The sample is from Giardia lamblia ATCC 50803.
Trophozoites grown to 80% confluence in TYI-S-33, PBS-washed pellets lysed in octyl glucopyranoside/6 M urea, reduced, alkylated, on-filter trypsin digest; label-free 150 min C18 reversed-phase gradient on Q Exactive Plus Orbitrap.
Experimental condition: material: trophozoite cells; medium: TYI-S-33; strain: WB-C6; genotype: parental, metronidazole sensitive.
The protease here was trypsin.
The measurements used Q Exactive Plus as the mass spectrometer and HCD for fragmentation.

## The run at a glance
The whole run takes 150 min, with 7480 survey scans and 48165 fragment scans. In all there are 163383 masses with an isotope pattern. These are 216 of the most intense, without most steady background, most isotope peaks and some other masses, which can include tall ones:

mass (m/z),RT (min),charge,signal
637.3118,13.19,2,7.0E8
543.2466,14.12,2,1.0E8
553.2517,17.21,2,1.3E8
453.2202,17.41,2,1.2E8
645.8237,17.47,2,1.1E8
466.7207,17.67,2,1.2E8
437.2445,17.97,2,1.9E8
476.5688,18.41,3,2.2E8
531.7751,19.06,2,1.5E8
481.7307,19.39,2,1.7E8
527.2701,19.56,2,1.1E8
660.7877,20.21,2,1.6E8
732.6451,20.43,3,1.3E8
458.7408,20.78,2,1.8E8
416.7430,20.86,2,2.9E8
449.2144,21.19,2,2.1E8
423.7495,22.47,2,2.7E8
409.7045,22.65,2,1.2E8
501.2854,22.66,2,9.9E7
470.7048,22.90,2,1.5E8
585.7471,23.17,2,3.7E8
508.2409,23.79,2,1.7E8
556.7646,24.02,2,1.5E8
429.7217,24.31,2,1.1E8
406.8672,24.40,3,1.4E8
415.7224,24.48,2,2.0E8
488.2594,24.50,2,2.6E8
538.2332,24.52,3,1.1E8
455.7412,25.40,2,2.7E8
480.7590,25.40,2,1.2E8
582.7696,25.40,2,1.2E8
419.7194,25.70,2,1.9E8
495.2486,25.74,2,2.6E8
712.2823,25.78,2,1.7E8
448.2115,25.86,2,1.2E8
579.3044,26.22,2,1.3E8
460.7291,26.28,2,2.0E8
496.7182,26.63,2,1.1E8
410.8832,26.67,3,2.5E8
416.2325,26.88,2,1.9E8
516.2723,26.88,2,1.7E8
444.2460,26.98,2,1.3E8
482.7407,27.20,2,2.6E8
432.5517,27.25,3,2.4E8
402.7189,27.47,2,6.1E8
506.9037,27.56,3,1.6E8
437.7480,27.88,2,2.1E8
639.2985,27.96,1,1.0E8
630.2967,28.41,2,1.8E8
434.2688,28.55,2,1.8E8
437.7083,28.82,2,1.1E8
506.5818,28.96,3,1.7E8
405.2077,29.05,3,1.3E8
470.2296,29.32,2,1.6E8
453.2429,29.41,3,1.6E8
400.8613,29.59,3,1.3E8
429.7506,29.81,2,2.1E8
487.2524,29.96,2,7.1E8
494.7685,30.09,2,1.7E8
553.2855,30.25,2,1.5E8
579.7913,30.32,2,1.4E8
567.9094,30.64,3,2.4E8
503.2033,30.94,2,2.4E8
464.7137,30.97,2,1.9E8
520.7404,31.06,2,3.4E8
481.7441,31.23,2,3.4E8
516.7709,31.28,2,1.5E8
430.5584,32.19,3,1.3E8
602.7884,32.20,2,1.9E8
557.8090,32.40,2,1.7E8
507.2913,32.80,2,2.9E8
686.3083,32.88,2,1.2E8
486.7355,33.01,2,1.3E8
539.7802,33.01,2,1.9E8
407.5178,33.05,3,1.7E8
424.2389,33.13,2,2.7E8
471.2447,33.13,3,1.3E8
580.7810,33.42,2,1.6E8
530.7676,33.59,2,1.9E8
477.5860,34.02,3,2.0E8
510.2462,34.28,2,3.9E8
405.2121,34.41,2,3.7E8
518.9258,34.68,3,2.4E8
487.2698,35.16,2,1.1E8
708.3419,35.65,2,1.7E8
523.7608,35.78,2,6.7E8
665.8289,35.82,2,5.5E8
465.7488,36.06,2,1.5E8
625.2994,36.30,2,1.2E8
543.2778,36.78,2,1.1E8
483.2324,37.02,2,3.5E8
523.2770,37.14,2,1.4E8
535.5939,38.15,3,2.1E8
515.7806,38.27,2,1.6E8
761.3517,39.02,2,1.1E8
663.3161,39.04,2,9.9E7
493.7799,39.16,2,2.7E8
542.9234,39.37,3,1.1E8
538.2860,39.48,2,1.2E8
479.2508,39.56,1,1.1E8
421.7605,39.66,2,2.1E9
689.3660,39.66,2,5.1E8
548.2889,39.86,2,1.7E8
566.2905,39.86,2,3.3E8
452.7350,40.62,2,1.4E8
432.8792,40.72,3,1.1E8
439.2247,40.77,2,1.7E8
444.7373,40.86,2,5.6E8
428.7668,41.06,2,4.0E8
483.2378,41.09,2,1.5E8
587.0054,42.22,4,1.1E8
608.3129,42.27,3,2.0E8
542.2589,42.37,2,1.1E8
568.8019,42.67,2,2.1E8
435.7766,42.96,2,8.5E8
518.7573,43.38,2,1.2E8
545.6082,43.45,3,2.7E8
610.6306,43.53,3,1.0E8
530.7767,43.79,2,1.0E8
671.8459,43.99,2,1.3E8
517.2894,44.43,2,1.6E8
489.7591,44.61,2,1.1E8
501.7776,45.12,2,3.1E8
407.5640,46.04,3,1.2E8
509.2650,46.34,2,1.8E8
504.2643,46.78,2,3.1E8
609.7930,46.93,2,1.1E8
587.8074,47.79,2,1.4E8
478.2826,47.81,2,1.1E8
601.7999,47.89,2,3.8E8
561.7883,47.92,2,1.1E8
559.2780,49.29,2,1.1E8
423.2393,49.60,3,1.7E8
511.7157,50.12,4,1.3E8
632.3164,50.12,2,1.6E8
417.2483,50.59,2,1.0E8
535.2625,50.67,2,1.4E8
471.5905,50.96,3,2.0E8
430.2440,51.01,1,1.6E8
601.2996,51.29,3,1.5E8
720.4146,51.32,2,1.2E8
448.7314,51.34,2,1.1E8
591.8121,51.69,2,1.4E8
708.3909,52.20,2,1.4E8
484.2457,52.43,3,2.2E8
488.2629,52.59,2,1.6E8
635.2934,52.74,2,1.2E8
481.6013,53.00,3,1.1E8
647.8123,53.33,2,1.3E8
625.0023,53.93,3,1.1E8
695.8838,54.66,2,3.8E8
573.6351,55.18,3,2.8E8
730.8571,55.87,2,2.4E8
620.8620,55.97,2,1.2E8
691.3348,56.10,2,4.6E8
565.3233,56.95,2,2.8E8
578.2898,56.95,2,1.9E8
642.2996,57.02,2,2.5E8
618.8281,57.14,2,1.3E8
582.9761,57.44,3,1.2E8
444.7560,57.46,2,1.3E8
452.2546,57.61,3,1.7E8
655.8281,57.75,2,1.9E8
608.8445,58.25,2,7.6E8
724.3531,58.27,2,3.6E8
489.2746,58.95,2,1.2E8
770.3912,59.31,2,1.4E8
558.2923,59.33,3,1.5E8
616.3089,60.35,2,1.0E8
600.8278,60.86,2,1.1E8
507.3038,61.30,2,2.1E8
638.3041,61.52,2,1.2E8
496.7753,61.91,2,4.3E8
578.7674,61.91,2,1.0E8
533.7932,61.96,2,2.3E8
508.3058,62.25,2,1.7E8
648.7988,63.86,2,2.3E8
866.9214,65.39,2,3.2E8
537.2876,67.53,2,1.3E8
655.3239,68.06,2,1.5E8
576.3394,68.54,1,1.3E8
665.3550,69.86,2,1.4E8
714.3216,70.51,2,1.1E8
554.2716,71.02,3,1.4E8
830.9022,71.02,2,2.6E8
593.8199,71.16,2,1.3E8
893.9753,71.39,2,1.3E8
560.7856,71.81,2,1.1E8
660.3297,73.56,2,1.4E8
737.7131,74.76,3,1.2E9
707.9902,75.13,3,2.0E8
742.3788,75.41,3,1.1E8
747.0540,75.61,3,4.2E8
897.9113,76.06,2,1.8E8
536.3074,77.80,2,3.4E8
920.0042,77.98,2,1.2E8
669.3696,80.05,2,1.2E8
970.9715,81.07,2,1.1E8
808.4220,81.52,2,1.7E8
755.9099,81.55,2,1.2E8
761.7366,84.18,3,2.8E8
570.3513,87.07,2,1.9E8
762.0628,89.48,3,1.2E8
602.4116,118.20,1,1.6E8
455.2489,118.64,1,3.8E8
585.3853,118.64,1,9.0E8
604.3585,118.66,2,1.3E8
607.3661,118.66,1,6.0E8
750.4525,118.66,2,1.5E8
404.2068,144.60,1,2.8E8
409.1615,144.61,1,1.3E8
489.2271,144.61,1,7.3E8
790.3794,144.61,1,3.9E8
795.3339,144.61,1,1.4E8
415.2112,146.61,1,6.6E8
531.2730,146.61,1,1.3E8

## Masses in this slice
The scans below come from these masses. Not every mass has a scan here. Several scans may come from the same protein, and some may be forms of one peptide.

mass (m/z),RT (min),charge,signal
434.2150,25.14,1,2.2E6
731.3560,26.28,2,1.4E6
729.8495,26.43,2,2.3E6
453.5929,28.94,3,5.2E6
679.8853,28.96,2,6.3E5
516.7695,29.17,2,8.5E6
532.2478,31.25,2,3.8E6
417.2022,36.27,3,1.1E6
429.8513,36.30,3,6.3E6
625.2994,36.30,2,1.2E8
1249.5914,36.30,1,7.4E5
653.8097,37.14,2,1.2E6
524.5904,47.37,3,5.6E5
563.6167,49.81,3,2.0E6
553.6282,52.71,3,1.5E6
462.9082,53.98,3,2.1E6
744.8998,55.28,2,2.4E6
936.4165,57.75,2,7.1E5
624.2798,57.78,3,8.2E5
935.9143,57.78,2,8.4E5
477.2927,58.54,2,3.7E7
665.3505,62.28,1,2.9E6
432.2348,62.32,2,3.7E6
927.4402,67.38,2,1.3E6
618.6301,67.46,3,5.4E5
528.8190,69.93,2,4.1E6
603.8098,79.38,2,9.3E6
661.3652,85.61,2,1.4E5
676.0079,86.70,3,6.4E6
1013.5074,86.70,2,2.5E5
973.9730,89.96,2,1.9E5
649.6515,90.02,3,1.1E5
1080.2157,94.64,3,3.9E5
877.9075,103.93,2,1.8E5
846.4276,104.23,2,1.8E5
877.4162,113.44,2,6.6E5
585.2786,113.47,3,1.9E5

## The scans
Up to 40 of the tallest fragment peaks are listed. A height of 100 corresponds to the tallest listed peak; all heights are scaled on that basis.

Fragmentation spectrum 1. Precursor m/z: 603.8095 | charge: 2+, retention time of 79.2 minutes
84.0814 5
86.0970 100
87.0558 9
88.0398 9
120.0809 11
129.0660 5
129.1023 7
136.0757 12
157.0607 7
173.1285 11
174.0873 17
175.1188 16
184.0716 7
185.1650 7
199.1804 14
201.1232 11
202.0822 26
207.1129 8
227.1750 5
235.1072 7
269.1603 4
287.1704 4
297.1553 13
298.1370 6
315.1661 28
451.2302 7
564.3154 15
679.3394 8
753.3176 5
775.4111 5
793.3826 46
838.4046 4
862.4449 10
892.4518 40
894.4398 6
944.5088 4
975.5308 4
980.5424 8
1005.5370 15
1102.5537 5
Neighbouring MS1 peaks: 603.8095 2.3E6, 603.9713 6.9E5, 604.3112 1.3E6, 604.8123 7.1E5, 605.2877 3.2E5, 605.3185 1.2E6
Ion assignments:
immonium L/I: 86.0970
a(1): 87.0558
immonium D: 88.0398
immonium F: 120.0809
internal SL-CO: 173.1285
a(2): 174.0873
y(1): 175.1188
b(2)-H2O: 184.0716
internal SL: 201.1232
b(2): 202.0822
a(3): 287.1704
b(3)-H2O: 297.1553
b(3)-NH3: 298.1370
b(3): 315.1661
y(3): 451.2302
y(4): 564.3154
y(5): 679.3394
y(6): 793.3826
y(7): 892.4518
y(8): 1005.5370
Candidates, best first: {"NSLVNDLFER": 0.99}

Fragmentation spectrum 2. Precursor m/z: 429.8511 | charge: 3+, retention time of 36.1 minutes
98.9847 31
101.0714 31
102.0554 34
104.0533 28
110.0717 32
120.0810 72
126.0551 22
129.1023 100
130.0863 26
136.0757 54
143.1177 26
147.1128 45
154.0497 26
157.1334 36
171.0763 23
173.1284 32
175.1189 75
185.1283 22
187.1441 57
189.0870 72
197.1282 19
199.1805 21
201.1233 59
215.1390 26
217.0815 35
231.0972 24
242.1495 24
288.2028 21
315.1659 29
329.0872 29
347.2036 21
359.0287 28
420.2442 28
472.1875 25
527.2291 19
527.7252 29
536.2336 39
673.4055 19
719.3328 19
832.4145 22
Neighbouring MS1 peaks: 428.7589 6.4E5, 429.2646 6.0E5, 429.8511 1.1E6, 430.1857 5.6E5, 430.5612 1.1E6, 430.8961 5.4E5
Ion assignments:
immonium E: 102.0554
y(1)-H2O: 129.1023
y(1)-NH3: 130.0863
y(1): 147.1128
a(2): 189.0870
b(2): 217.0815
y(10)-H2O++: 527.2291
y(10)-NH3++: 527.7252
y(10)++: 536.2336
Candidates, best first: {"SEADTDLGISNK with a calcium ion in place of two protons (+37.947 Da) (unlocalised)": 0.35}

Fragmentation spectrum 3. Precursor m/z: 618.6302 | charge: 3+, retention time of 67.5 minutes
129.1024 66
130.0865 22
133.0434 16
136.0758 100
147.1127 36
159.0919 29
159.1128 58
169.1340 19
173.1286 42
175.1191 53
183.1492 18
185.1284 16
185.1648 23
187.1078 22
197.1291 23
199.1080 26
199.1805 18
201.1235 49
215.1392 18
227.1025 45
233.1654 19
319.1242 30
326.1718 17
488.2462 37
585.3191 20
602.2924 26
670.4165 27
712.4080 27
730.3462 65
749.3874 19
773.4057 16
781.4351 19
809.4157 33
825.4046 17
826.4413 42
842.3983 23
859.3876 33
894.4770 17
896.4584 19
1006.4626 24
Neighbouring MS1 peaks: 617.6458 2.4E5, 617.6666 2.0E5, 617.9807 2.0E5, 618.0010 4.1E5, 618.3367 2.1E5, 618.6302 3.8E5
Ion assignments:
immonium Y: 136.0758
a(2): 159.1128
y(1): 175.1191
b(2): 187.1078
internal PEV: 326.1718
y(4): 488.2462
y(5): 602.2924
y(7): 730.3462
y(8): 859.3876
y(9): 1006.4626
Candidates, best first: {"SVYTAPEVFEGANPSER at M+1": 0.90}

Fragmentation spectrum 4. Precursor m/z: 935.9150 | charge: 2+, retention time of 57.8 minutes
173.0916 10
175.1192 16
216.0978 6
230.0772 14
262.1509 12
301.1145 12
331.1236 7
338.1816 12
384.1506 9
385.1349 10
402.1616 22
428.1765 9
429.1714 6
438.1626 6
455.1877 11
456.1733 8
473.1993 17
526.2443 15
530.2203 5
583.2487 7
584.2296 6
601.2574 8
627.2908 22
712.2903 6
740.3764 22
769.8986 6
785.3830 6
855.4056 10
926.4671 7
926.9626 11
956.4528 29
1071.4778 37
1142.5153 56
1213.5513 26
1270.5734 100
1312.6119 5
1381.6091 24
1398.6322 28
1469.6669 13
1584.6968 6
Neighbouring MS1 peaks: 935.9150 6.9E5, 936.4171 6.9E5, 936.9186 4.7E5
Ion assignments:
b(2): 173.0916
y(1): 175.1192
internal TN: 216.0978
internal ND: 230.0772
internal NDA: 301.1145
internal TND: 331.1236
y(2): 338.1816
b(4)-H2O: 384.1506
b(4)-NH3: 385.1349
b(4): 402.1616
internal NDAQ: 429.1714
b(5)-H2O: 455.1877
b(5)-NH3: 456.1733
b(5): 473.1993
y(4): 526.2443
b(6)-H2O: 583.2487
b(6)-NH3: 584.2296
b(6): 601.2574
y(5): 627.2908
b(8)-NH3: 712.2903
y(6): 740.3764
y(7): 855.4056
y(8): 956.4528
y(9): 1071.4778
y(10): 1142.5153
y(11): 1213.5513
y(12): 1270.5734
y(13)-NH3: 1381.6091
y(13): 1398.6322
y(14): 1469.6669
y(15): 1584.6968
Candidates, best first: {"ATNDAQGAADTDITGMYR": 0.99}

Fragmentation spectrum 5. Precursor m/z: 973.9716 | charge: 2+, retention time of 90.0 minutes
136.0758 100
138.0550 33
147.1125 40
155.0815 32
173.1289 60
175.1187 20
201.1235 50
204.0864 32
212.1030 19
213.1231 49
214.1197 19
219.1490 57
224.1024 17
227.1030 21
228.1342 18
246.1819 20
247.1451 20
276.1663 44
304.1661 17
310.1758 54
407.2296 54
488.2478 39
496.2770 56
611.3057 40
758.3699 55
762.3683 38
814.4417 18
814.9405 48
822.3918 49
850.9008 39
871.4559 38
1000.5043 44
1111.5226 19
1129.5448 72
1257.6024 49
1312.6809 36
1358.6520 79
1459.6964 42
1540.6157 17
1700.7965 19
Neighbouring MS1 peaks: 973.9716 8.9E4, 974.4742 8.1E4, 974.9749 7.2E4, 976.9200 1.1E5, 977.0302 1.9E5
Ion assignments:
immonium Y: 136.0758
y(1): 147.1125
internal GP: 155.0815
a(2): 219.1490
y(2): 246.1819
b(2): 247.1451
a(3): 276.1663
b(3): 304.1661
b(5): 488.2478
y(4): 496.2770
y(5): 611.3057
y(6): 758.3699
y(14)++: 822.3918
y(15)++: 850.9008
y(7): 871.4559
y(8): 1000.5043
y(9)-H2O: 1111.5226
y(9): 1129.5448
y(10): 1257.6024
y(11): 1358.6520
y(12): 1459.6964
y(15): 1700.7965
Candidates, best first: {"VFGPSTTQEEIFDSYVK": 0.99}

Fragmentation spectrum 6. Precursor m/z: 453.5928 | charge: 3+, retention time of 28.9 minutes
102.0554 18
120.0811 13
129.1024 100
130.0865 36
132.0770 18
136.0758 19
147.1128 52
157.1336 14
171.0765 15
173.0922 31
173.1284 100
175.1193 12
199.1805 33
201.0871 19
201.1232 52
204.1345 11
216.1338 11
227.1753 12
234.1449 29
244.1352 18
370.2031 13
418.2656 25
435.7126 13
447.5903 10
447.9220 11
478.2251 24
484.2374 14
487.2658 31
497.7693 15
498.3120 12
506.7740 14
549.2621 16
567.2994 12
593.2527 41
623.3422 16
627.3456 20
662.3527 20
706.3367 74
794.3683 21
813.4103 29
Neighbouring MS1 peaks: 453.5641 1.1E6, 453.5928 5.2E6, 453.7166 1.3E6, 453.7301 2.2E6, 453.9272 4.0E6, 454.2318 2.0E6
Ion assignments:
immonium E: 102.0554
y(1)-H2O: 129.1024
y(1)-NH3: 130.0865
y(1): 147.1128
a(2): 199.1805
y(4)-NH3++: 201.1232
y(2)-H2O: 216.1338
b(2): 227.1753
y(2): 234.1449
y(4): 418.2656
p-H2O+++: 447.5903
p-NH3+++: 447.9220
b(9)-H2O++: 497.7693
b(9)++: 506.7740
y(11)++: 623.3422
b(5): 627.3456
b(7): 813.4103
Candidates, best first: {"LIRDEADKALSK": 0.99}

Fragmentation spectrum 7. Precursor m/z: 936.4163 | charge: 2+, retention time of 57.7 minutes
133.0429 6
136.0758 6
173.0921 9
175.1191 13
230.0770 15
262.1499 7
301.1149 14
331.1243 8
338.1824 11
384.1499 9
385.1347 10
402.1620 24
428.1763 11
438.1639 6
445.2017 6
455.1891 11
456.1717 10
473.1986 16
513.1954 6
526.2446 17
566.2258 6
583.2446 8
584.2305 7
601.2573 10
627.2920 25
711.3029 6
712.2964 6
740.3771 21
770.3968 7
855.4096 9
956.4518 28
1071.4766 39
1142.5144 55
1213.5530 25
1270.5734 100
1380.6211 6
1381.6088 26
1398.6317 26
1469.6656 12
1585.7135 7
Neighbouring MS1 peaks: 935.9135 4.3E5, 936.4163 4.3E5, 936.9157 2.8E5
Ion assignments:
immonium Y: 136.0758
b(2): 173.0921
y(1): 175.1191
internal ND: 230.0770
internal NDA: 301.1149
internal TND: 331.1243
y(2): 338.1824
b(4)-H2O: 384.1499
b(4)-NH3: 385.1347
b(4): 402.1620
a(5): 445.2017
b(5)-H2O: 455.1891
b(5)-NH3: 456.1717
b(5): 473.1986
y(4): 526.2446
b(6)-H2O: 583.2446
b(6)-NH3: 584.2305
b(6): 601.2573
y(5): 627.2920
b(8)-H2O: 711.3029
b(8)-NH3: 712.2964
y(6): 740.3771
y(7): 855.4096
y(8): 956.4518
y(9): 1071.4766
y(10): 1142.5144
y(11): 1213.5530
y(12): 1270.5734
y(13)-H2O: 1380.6211
y(13)-NH3: 1381.6088
y(13): 1398.6317
y(14): 1469.6656
Candidates, best first: {"ATNDAQGAADTDITGMYR at M+1": 0.99}

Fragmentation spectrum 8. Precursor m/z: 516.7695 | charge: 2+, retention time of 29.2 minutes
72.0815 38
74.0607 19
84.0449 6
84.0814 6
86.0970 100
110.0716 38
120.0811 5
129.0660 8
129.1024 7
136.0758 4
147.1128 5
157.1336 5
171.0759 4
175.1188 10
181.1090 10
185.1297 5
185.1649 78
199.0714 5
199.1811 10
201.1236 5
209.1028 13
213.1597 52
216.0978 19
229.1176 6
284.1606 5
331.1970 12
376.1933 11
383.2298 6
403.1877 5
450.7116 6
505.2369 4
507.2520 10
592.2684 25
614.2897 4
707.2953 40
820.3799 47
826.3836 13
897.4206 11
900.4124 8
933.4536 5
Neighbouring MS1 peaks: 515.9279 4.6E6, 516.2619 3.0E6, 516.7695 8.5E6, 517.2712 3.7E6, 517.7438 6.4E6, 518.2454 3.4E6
Ion assignments:
immonium V: 72.0815
immonium E-H2O: 84.0449
immonium L/I: 86.0970
y(1): 175.1188
a(2): 185.1649
internal ID-CO: 201.1236
b(2): 213.1597
internal ID: 229.1176
y(4): 376.1933
y(5): 505.2369
y(6): 592.2684
y(7): 707.2953
y(8): 820.3799
Candidates, best first: {"VLIDSEGGSR": 0.99}

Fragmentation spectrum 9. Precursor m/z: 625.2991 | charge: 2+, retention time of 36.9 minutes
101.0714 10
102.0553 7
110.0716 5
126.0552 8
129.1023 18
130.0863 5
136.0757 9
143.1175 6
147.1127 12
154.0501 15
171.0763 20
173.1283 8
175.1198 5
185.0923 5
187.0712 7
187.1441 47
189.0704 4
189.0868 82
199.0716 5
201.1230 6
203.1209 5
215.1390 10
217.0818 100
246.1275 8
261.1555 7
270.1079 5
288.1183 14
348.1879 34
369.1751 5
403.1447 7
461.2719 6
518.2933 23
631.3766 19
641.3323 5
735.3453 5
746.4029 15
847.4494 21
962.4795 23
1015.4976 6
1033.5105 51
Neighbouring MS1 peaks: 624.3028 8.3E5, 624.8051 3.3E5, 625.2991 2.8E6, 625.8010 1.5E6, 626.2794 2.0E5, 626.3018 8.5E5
Ion assignments:
immonium E: 102.0553
y(1)-H2O: 129.1023
y(1)-NH3: 130.0863
y(1): 147.1127
internal IS-CO: 173.1283
internal AD: 187.0712
a(2): 189.0868
b(2)-H2O: 199.0716
internal IS: 201.1230
b(2): 217.0818
y(2): 261.1555
b(3)-H2O: 270.1079
b(3): 288.1183
y(3): 348.1879
b(4): 403.1447
y(4): 461.2719
y(5): 518.2933
y(6): 631.3766
y(7): 746.4029
y(8): 847.4494
y(9): 962.4795
y(10)-H2O: 1015.4976
y(10): 1033.5105
Candidates, best first: {"SEADTDLGISNK": 0.99}

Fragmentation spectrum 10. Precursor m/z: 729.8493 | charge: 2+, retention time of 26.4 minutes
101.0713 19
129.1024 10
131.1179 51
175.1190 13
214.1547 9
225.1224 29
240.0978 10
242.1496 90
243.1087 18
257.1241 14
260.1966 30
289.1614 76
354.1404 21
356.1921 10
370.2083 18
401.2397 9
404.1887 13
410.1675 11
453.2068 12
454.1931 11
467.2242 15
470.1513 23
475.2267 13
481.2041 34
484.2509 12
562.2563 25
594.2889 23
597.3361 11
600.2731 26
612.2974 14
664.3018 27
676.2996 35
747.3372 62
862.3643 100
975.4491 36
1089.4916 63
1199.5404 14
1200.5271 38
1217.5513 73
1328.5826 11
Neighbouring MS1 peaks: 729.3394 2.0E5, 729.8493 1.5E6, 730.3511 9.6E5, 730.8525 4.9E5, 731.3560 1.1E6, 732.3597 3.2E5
Ion assignments:
immonium Q: 101.0713
y(1): 175.1190
a(2): 214.1547
b(2)-NH3: 225.1224
b(2): 242.1496
internal QN: 243.1087
internal QQ: 257.1241
y(2): 289.1614
internal QNL: 356.1921
b(3): 370.2083
y(3): 404.1887
b(4)-NH3: 467.2242
y(4): 475.2267
b(4): 484.2509
y(5): 562.2563
b(5): 597.3361
y(11)-H2O++: 600.2731
y(12)-H2O++: 664.3018
y(6): 676.2996
y(7): 747.3372
y(8): 862.3643
y(9): 975.4491
y(10): 1089.4916
y(11)-H2O: 1199.5404
y(11)-NH3: 1200.5271
y(11): 1217.5513
y(12)-NH3: 1328.5826
Candidates, best first: {"IQQNLDANSADNR": 0.99}

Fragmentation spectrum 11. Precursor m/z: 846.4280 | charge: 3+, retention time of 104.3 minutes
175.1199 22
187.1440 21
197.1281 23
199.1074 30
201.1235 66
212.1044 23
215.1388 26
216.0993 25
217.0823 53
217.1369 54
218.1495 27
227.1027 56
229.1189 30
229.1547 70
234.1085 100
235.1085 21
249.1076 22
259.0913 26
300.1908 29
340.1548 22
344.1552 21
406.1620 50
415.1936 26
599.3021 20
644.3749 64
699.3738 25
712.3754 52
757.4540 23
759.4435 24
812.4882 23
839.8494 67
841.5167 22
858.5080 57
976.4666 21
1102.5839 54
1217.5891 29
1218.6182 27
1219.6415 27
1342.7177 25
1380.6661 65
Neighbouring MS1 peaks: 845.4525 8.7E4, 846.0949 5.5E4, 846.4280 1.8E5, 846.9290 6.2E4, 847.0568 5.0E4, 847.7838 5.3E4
Ion assignments:
y(2)-NH3: 201.1235
a(2): 217.1369
y(2): 218.1495
y(7): 644.3749
b(7): 712.3754
y(8): 757.4540
y(9): 858.5080
y(11): 1102.5839
y(12): 1217.5891
y(13): 1380.6661
Candidates, best first: {"MLPEAGLPTFVYDDETLNAGALAK at M+1": 0.90}

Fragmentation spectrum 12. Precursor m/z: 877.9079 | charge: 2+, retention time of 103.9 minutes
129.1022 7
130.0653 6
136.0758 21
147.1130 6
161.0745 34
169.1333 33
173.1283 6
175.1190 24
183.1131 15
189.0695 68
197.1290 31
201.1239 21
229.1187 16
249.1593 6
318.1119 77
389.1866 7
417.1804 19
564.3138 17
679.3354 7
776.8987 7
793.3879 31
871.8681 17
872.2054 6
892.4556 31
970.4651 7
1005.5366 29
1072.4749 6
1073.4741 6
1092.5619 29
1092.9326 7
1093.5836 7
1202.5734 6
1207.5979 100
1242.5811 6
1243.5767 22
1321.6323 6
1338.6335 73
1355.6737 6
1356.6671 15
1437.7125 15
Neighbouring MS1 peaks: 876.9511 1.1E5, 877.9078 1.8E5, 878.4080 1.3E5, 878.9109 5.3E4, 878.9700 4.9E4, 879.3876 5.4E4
Compared with scan 1, the neutral mass is about 548.20 Da heavier. Recurring here: that scan's y(1), y(4), y(5), y(6), y(7) and y(8).
Ion assignments:
a(2): 161.0745
internal SL-CO: 173.1283
y(1): 175.1190
internal SL-H2O: 183.1131
b(2): 189.0695
internal SL: 201.1239
internal EV: 229.1187
b(3): 318.1119
a(4): 389.1866
b(4): 417.1804
y(4): 564.3138
y(5): 679.3354
y(6): 793.3879
y(7): 892.4556
y(8): 1005.5366
y(9): 1092.5619
y(10): 1207.5979
y(11): 1338.6335
y(12): 1437.7125
Candidates, best first: {"GMEVMN[Deamidated]SLVNDLFER": 0.99}

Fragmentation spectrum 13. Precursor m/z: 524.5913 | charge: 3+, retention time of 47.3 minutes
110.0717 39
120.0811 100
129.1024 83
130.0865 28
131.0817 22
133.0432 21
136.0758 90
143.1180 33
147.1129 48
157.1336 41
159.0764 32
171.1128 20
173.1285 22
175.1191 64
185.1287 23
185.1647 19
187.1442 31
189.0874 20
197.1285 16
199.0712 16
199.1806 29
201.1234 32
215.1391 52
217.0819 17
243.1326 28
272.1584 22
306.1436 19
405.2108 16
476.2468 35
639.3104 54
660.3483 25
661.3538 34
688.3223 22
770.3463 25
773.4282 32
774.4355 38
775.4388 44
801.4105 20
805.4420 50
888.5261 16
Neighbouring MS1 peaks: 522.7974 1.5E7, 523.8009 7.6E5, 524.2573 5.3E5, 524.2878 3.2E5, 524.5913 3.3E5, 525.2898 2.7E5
Ion assignments:
immonium Y: 136.0758
y(1): 175.1191
y(3): 405.2108
y(4): 476.2468
y(5): 639.3104
b(7): 688.3223
y(6): 770.3463
b(8): 801.4105
Candidates, best first: {"KNDGTTALMYATER at M+1": 0.90}

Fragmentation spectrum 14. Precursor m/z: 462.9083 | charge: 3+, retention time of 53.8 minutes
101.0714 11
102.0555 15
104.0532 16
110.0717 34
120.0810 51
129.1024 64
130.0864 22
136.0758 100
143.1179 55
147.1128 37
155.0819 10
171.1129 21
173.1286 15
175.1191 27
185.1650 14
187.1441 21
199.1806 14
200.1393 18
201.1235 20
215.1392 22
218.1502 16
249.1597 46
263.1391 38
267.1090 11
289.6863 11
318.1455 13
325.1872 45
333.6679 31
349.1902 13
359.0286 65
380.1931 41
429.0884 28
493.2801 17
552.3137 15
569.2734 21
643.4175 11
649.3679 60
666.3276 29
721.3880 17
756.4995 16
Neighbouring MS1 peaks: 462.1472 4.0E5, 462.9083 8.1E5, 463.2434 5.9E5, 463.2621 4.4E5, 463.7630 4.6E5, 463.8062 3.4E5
Ion assignments:
immonium E: 102.0555
immonium M: 104.0532
immonium H: 110.0717
y(1)-H2O: 129.1024
y(1)-NH3: 130.0864
immonium Y: 136.0758
y(1): 147.1128
y(2)-H2O: 200.1393
y(2)-NH3: 201.1235
a(2): 215.1392
y(2): 218.1502
internal PGY: 318.1455
y(6)++: 333.6679
y(3): 349.1902
b(3): 380.1931
b(4): 493.2801
y(5): 569.2734
y(6): 666.3276
b(6): 721.3880
Candidates, best first: {"IEHILDPGYMAK": 0.99}

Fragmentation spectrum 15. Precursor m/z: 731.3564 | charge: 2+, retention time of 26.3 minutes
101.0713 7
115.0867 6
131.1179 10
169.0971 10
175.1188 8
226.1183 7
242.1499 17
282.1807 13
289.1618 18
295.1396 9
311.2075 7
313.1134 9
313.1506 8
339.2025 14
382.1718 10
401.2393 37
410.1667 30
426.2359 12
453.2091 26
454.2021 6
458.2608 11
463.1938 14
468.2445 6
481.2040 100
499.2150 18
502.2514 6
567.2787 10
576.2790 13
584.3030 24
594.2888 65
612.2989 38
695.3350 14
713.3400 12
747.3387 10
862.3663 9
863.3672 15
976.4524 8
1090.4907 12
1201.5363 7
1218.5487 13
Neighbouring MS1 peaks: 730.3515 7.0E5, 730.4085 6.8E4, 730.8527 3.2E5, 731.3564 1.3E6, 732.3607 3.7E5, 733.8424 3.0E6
Ion assignments:
immonium Q: 101.0713
y(1): 175.1188
b(2): 242.1499
y(2): 289.1618
b(6)-NH3: 695.3350
y(7): 747.3387
y(8): 862.3663
y(8) 13C: 863.3672
Candidates, best first: {"IQQNLDANSADNR at M+3": 0.50, "IQQN[Deamidated]LDANSADNR at M+2": 0.25}

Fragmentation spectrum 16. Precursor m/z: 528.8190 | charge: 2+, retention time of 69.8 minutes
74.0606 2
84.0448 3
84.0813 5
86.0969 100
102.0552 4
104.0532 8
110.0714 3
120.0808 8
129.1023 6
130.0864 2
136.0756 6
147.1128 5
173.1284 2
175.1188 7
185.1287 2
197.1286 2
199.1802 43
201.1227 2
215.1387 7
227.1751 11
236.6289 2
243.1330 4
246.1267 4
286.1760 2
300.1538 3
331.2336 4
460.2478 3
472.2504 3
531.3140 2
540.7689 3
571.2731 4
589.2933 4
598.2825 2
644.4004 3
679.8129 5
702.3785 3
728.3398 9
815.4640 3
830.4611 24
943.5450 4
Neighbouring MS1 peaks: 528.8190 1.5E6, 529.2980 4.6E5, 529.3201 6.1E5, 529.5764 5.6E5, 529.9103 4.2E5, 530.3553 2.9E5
Ion assignments:
immonium E-H2O: 84.0448
immonium K-NH3: 84.0813
immonium L/I: 86.0969
immonium E: 102.0552
y(1)-H2O: 129.1023
y(1)-NH3: 130.0864
y(1): 147.1128
internal LA: 185.1287
a(2): 199.1802
internal EL-CO: 215.1387
b(2): 227.1751
internal EL: 243.1330
internal IGE: 300.1538
y(3): 331.2336
y(5): 531.3140
y(6): 644.4004
y(8): 830.4611
y(9): 943.5450
Candidates, best first: {"IIGELAEALK": 0.99}

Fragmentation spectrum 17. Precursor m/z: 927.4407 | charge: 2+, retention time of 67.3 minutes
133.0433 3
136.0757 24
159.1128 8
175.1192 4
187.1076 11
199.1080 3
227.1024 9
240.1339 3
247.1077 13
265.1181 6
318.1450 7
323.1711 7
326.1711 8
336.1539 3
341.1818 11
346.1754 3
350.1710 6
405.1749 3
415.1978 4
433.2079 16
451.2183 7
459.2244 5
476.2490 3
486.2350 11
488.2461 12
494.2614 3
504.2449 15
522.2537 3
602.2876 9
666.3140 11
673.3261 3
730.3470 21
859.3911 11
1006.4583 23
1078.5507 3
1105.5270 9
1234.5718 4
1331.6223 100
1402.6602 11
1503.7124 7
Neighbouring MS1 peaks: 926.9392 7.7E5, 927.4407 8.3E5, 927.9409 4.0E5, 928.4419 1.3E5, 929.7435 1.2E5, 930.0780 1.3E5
Ion assignments:
immonium Y: 136.0757
a(2): 159.1128
y(1): 175.1192
b(2): 187.1076
internal PE-CO: 199.1080
internal PE: 227.1024
internal YT-H2O: 247.1077
internal YT: 265.1181
internal YTA-H2O: 318.1450
internal PEV: 326.1711
internal YTA: 336.1539
b(3): 350.1710
internal FEGA: 405.1749
b(4)-H2O: 433.2079
b(4): 451.2183
y(4): 488.2461
a(5): 494.2614
b(5)-H2O: 504.2449
b(5): 522.2537
y(5): 602.2876
y(12)++: 666.3140
y(6): 673.3261
y(7): 730.3470
y(8): 859.3911
y(9): 1006.4583
y(10): 1105.5270
y(11): 1234.5718
y(12): 1331.6223
y(13): 1402.6602
y(14): 1503.7124
Candidates, best first: {"SVYTAPEVFEGANPSER at M+1": 0.99}

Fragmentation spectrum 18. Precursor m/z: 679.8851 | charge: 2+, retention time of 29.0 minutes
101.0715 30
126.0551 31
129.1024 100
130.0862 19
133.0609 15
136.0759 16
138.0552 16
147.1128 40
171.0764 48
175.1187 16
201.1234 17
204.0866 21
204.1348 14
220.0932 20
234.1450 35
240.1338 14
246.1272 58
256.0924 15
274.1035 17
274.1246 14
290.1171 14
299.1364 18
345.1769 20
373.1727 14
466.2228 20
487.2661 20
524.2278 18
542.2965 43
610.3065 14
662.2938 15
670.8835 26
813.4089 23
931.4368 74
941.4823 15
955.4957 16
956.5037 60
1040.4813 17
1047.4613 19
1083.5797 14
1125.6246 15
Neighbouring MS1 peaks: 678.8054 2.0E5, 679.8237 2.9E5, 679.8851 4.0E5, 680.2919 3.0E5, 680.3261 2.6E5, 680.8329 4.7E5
The same neutral mass as scan 6, at another charge and at about the same time. Recurring here: that scan's b(7), y(1) and y(2).
Ion assignments:
y(1)-H2O: 129.1024
y(1)-NH3: 130.0862
y(1): 147.1128
y(2): 234.1450
p-H2O++: 670.8835
b(7): 813.4089
b(10): 1125.6246
Candidates, best first: {"LIRDEADKALSK": 0.90}

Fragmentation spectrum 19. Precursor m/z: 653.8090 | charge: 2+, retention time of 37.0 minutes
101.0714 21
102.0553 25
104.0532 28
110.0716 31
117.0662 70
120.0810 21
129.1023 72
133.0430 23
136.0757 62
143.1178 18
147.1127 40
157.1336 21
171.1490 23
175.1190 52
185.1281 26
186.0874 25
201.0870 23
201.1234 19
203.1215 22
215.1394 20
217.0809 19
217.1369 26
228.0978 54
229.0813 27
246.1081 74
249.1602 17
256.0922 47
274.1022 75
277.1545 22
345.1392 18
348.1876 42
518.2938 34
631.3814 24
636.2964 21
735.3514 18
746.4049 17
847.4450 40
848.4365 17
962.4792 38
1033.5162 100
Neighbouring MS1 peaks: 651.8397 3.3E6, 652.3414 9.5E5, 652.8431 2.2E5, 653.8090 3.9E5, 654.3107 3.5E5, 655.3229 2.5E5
Ion assignments:
immonium E: 102.0553
a(1): 117.0662
y(1)-H2O: 129.1023
y(1): 147.1127
internal EA: 201.0870
internal IS: 201.1234
internal DT: 217.0809
a(2): 246.1081
b(2)-H2O: 256.0922
b(2): 274.1022
b(3): 345.1392
y(3): 348.1876
y(5): 518.2938
y(6): 631.3814
y(7): 746.4049
y(8): 847.4450
y(9): 962.4792
y(10): 1033.5162
Candidates, best first: {"[Carbamidomethyl]-SEADTDLGISNK": 0.45, "SE[Carbamidomethyl]ADTDLGISNK": 0.25}

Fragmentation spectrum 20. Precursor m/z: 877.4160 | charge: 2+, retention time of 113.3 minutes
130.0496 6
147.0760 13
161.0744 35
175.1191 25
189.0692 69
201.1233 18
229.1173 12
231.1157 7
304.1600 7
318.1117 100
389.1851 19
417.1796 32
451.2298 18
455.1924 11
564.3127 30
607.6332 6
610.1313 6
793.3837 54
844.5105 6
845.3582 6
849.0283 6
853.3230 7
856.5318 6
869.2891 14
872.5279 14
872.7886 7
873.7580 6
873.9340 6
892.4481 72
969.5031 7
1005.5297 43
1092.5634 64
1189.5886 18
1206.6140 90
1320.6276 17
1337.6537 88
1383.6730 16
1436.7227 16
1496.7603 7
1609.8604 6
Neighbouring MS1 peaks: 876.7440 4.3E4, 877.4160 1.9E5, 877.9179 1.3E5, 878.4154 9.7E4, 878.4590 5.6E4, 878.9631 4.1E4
Compared with scan 12, the neutral mass is about 0.98 Da lighter. Recurring here: that scan's b(3), b(4), y(1), y(4), y(6), y(7), y(8) and y(9). Shifted by that mass: that scan's y(10) to 1206.6140, y(11) to 1337.6537, y(12) to 1436.7227.
Ion assignments:
a(2): 161.0744
y(1): 175.1191
b(2): 189.0692
internal SL: 201.1233
internal EV: 229.1173
internal VM: 231.1157
y(2): 304.1600
b(3): 318.1117
a(4): 389.1851
b(4): 417.1796
y(3): 451.2298
y(4): 564.3127
y(6): 793.3837
b(8)-NH3: 845.3582
y(7): 892.4481
y(8): 1005.5297
y(9): 1092.5634
y(10)-NH3: 1189.5886
y(10): 1206.6140
y(11)-NH3: 1320.6276
y(11): 1337.6537
y(12): 1436.7227
Candidates, best first: {"GMEVMNSLVNDLFER": 0.99}

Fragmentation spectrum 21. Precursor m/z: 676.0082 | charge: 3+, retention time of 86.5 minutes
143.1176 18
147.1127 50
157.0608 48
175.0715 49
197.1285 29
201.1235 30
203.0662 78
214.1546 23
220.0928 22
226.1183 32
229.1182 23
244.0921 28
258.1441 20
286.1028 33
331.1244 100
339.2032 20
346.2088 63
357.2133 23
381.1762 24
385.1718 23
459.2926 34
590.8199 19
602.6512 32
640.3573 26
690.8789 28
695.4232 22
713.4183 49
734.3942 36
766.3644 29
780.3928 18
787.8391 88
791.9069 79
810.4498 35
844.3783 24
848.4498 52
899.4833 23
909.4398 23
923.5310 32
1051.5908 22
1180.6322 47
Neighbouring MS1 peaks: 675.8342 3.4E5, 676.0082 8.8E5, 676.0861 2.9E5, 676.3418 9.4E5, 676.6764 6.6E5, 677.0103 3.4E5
Ion assignments:
y(1): 147.1127
a(2): 175.0715
internal TV: 201.1235
b(2): 203.0662
internal ID: 229.1182
internal DQ: 244.0921
y(2)-NH3: 258.1441
b(3): 331.1244
y(3): 346.2088
y(4): 459.2926
y(10)++: 590.8199
y(11)++: 640.3573
y(12)++: 690.8789
y(6): 695.4232
y(13)++: 734.3942
y(14)++: 791.9069
y(7): 810.4498
y(15)++: 848.4498
y(8): 923.5310
y(9): 1051.5908
y(10): 1180.6322
Candidates, best first: {"SDQIDSTVEQLDHVIAQK": 0.99}

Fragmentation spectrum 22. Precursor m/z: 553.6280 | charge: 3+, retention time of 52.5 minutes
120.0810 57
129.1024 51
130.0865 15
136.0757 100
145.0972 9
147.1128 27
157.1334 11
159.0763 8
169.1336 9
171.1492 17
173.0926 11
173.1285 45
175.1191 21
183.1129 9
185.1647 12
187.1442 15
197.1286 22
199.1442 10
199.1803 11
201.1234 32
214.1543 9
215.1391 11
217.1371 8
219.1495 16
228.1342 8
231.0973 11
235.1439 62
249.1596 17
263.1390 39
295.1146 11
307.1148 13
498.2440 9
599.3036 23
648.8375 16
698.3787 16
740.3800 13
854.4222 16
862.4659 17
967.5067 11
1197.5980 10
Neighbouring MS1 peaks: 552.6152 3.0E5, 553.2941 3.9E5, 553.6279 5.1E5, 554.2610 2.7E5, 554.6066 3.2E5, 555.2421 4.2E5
Ion assignments:
immonium Y: 136.0757
y(1): 175.1191
a(2): 235.1439
b(2): 263.1390
y(10)++: 599.3036
y(11)++: 648.8375
y(6): 740.3800
y(7): 854.4222
y(8): 967.5067
y(10): 1197.5980
Candidates, best first: {"VYVVTELNSHNNLR at M+1": 0.99}

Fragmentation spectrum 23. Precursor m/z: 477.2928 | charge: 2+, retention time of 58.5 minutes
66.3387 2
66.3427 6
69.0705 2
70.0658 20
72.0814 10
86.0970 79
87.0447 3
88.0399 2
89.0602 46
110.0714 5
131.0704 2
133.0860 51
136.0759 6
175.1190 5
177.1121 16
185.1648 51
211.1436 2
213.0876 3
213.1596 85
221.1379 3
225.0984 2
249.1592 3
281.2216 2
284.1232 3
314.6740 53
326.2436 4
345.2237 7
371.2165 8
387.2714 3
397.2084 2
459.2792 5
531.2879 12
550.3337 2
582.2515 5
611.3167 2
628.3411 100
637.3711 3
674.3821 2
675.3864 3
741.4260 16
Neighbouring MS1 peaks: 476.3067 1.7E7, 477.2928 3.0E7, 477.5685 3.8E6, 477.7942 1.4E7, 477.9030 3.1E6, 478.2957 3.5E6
Ion assignments:
immonium P: 70.0658
immonium V: 72.0814
immonium L/I: 86.0970
y(1): 175.1190
a(2): 185.1648
internal IP: 211.1436
b(2): 213.1596
internal PGE: 284.1232
y(6)++: 314.6740
b(3): 326.2436
y(3): 345.2237
y(7)++: 371.2165
internal IPGE: 397.2084
y(5): 531.2879
y(6)-NH3: 611.3167
y(6): 628.3411
y(7): 741.4260
Candidates, best first: {"LVIPGEIGR": 0.99}

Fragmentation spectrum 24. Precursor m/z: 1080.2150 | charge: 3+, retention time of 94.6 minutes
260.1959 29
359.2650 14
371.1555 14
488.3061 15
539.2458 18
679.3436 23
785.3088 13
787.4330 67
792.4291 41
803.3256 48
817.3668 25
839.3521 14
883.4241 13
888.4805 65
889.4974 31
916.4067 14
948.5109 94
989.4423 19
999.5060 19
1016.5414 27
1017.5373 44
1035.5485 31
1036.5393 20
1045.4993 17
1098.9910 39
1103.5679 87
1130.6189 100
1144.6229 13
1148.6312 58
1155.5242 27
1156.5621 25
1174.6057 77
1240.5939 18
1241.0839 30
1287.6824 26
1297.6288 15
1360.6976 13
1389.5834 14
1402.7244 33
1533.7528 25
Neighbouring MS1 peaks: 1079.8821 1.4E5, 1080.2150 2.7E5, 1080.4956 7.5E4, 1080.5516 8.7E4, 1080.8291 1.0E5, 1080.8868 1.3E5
Ion assignments:
y(2): 260.1959
y(3): 359.2650
internal PDGT: 371.1555
y(4): 488.3061
b(6): 679.3436
y(7): 787.4330
b(7): 792.4291
y(8): 888.4805
b(9): 948.5109
y(9)-NH3: 999.5060
y(9): 1016.5414
b(10)-H2O: 1017.5373
b(10): 1035.5485
y(20)++: 1045.4993
y(10): 1103.5679
b(11)-H2O: 1130.6189
b(11): 1148.6312
y(11): 1174.6057
y(12): 1287.6824
b(13): 1360.6976
y(13): 1402.7244
y(14): 1533.7528
Candidates, best first: {"ILADHEIGVSLPDGTSVMDIASQTGNQEVIK at M+1": 0.99}

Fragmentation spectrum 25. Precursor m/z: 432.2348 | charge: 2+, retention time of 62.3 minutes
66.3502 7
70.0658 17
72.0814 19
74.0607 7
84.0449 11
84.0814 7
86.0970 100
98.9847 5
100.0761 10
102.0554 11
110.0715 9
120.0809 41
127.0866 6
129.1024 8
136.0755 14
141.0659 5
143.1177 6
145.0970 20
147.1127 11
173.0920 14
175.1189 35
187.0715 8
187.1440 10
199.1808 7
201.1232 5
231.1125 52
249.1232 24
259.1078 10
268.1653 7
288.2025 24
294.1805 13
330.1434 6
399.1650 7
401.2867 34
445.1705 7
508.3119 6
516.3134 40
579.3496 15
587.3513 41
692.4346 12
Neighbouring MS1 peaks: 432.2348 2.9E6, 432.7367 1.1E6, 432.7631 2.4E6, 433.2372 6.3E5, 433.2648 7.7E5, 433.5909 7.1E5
Ion assignments:
immonium E-H2O: 84.0449
immonium L/I: 86.0970
a(1): 102.0554
immonium F: 120.0809
y(1): 175.1189
internal AD: 187.0715
a(2): 249.1232
b(2)-H2O: 259.1078
y(2): 288.2025
y(5)++: 294.1805
b(3)-H2O: 330.1434
y(3): 401.2867
b(4)-H2O: 445.1705
y(4): 516.3134
y(5): 587.3513
Candidates, best first: {"EFADLIR": 0.65, "EFADLLR": 0.30}

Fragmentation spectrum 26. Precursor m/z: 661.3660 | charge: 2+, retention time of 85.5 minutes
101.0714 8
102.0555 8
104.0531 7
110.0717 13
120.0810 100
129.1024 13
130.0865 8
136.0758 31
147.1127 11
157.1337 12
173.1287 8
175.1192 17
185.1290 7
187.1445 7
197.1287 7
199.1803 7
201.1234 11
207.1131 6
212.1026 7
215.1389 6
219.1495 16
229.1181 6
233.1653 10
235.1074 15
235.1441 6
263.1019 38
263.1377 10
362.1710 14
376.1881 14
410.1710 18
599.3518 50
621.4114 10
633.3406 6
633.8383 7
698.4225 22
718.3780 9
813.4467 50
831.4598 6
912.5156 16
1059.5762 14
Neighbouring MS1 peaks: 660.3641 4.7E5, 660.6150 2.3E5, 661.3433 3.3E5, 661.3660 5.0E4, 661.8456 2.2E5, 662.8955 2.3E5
Ion assignments:
immonium Q: 101.0714
immonium F: 120.0810
y(1)-H2O: 129.1024
y(1)-NH3: 130.0865
y(1): 147.1127
a(2): 233.1653
b(3): 376.1881
y(7): 718.3780
y(8)-H2O: 813.4467
y(8): 831.4598
y(10): 1059.5762
Candidates, best first: {"IFDLIALQSGDK at M+2": 0.80}

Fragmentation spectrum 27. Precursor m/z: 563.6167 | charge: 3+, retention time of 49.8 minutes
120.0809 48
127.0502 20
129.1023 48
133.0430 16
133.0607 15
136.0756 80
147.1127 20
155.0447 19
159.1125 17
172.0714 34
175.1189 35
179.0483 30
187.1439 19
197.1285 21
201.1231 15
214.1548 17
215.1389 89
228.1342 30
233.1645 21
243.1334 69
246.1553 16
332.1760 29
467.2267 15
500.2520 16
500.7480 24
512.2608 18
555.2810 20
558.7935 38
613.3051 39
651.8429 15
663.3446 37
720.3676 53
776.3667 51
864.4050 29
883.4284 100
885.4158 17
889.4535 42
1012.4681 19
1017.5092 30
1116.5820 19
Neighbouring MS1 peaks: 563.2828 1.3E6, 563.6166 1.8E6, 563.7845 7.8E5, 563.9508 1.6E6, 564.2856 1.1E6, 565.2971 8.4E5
Ion assignments:
immonium Y: 136.0756
b(2)-NH3: 155.0447
b(2): 172.0714
y(1): 175.1189
y(2): 246.1553
y(8)-H2O++: 500.2520
y(8)-NH3++: 500.7480
y(4): 512.2608
y(9)++: 558.7935
y(5): 613.3051
y(11)++: 651.8429
y(6): 776.3667
y(7): 889.4535
y(8): 1017.5092
y(9): 1116.5820
Candidates, best first: {"GNTNSVVQLYTHEAR": 0.99}

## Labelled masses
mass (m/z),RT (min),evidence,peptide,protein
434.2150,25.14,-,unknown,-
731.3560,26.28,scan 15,IQQNLDANSADNR at M+3 (uncertain),"Kinase, NEK (A8BLD9), if the peptide is right"
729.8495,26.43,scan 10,IQQNLDANSADNR,"Kinase, NEK (A8BLD9)"
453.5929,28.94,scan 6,LIRDEADKALSK,Histone H2B (A8BI78)
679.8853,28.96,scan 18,LIRDEADKALSK,Histone H2B (A8BI78)
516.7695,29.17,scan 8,VLIDSEGGSR,"Kinase, NEK (A8BLD9)"
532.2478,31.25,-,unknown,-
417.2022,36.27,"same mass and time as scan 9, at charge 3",SEADTDLGISNK,Histone H2B (A8BI78)
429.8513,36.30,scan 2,"SEADTDLGISNK, carrying a calcium ion in place of two protons (+37.947 Da) at an undetermined site (only a guess)","Histone H2B (A8BI78), if the peptide is right"
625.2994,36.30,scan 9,SEADTDLGISNK,Histone H2B (A8BI78)
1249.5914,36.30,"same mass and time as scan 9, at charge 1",SEADTDLGISNK,Histone H2B (A8BI78)
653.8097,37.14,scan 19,[Carbamidomethyl]-SEADTDLGISNK (only a guess),"Histone H2B (A8BI78), if the peptide is right"
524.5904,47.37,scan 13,KNDGTTALMYATER at M+1,"Kinase, NEK (A8BLD9)"
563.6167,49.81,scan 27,GNTNSVVQLYTHEAR,"Kinase, NEK (A8BLD9)"
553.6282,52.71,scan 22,VYVVTELNSHNNLR at M+1,"Kinase, NEK (A8BLD9)"
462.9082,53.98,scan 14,IEHILDPGYMAK,"Kinase, NEK (A8BLD9)"
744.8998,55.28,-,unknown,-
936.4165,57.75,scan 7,ATNDAQGAADTDITGMYR at M+1,"Kinase, NEK (A8BLD9)"
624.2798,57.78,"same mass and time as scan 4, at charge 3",ATNDAQGAADTDITGMYR,"Kinase, NEK (A8BLD9)"
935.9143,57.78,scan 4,ATNDAQGAADTDITGMYR,"Kinase, NEK (A8BLD9)"
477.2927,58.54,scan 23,LVIPGEIGR,Histone H2B (A8BI78)
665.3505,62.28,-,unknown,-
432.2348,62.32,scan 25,EFADLIR (I or L uncertain),"Kinase, NEK (A8BLD9)"
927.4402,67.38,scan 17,SVYTAPEVFEGANPSER at M+1,"Kinase, NEK (A8BLD9)"
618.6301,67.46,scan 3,SVYTAPEVFEGANPSER at M+1,"Kinase, NEK (A8BLD9)"
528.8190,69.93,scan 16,IIGELAEALK,"Kinase, NEK (A8BLD9)"
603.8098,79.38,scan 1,NSLVNDLFER,Histone H2B (A8BI78)
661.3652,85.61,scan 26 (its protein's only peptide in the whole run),IFDLIALQSGDK at M+2 (uncertain),"Kinesin-like protein (A8BN35), if the peptide is right (rests on one peptide)"
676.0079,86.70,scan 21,SDQIDSTVEQLDHVIAQK,"Kinase, NEK (A8BLD9)"
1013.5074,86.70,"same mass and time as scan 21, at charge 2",SDQIDSTVEQLDHVIAQK,"Kinase, NEK (A8BLD9)"
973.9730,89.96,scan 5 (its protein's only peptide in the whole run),VFGPSTTQEEIFDSYVK,Kinesin-like protein (A8BN35) (rests on one peptide)
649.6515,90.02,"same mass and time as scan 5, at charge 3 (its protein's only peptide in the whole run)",VFGPSTTQEEIFDSYVK,Kinesin-like protein (A8BN35) (rests on one peptide)
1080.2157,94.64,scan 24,ILADHEIGVSLPDGTSVMDIASQTGNQEVIK at M+1,"Kinase, NEK (A8BLD9)"
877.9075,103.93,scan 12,GMEVMN[Deamidated]SLVNDLFER,Histone H2B (A8BI78)
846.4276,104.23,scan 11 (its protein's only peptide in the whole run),MLPEAGLPTFVYDDETLNAGALAK at M+1,Kinesin-like protein (A8BN35) (rests on one peptide)
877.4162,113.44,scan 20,GMEVMNSLVNDLFER,Histone H2B (A8BI78)
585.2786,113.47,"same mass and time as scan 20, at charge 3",GMEVMNSLVNDLFER,Histone H2B (A8BI78)

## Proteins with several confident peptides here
- Scans 1, 6, 9, 12, 18, 20 and 23: 5 peptides of Histone H2B (GL50803_00121045, A8BI78). These scans cover residues 46-72 and 100-120 of its 130 residues. Scans 2 and 19 may belong here too.
- Scans 3, 4, 7, 8, 10, 13, 14, 16, 17, 21, 22, 24, 25 and 27: 12 peptides of Kinase, NEK (GL50803_0017231, A8BLD9). These scans cover residues 84-97, 118-127, 168-179, 184-200, 247-253, 342-354, 478-495, 545-562, 715-729, 877-886, 918-931 and 970-1000 of its 1006 residues. Scan 15 may belong here too.
- Scans 5 and 11: 2 peptides of Kinesin-like protein (GL50803_0016161, A8BN35). These scans cover residues 63-79 and 618-641 of its 837 residues. Scan 26 may belong here too.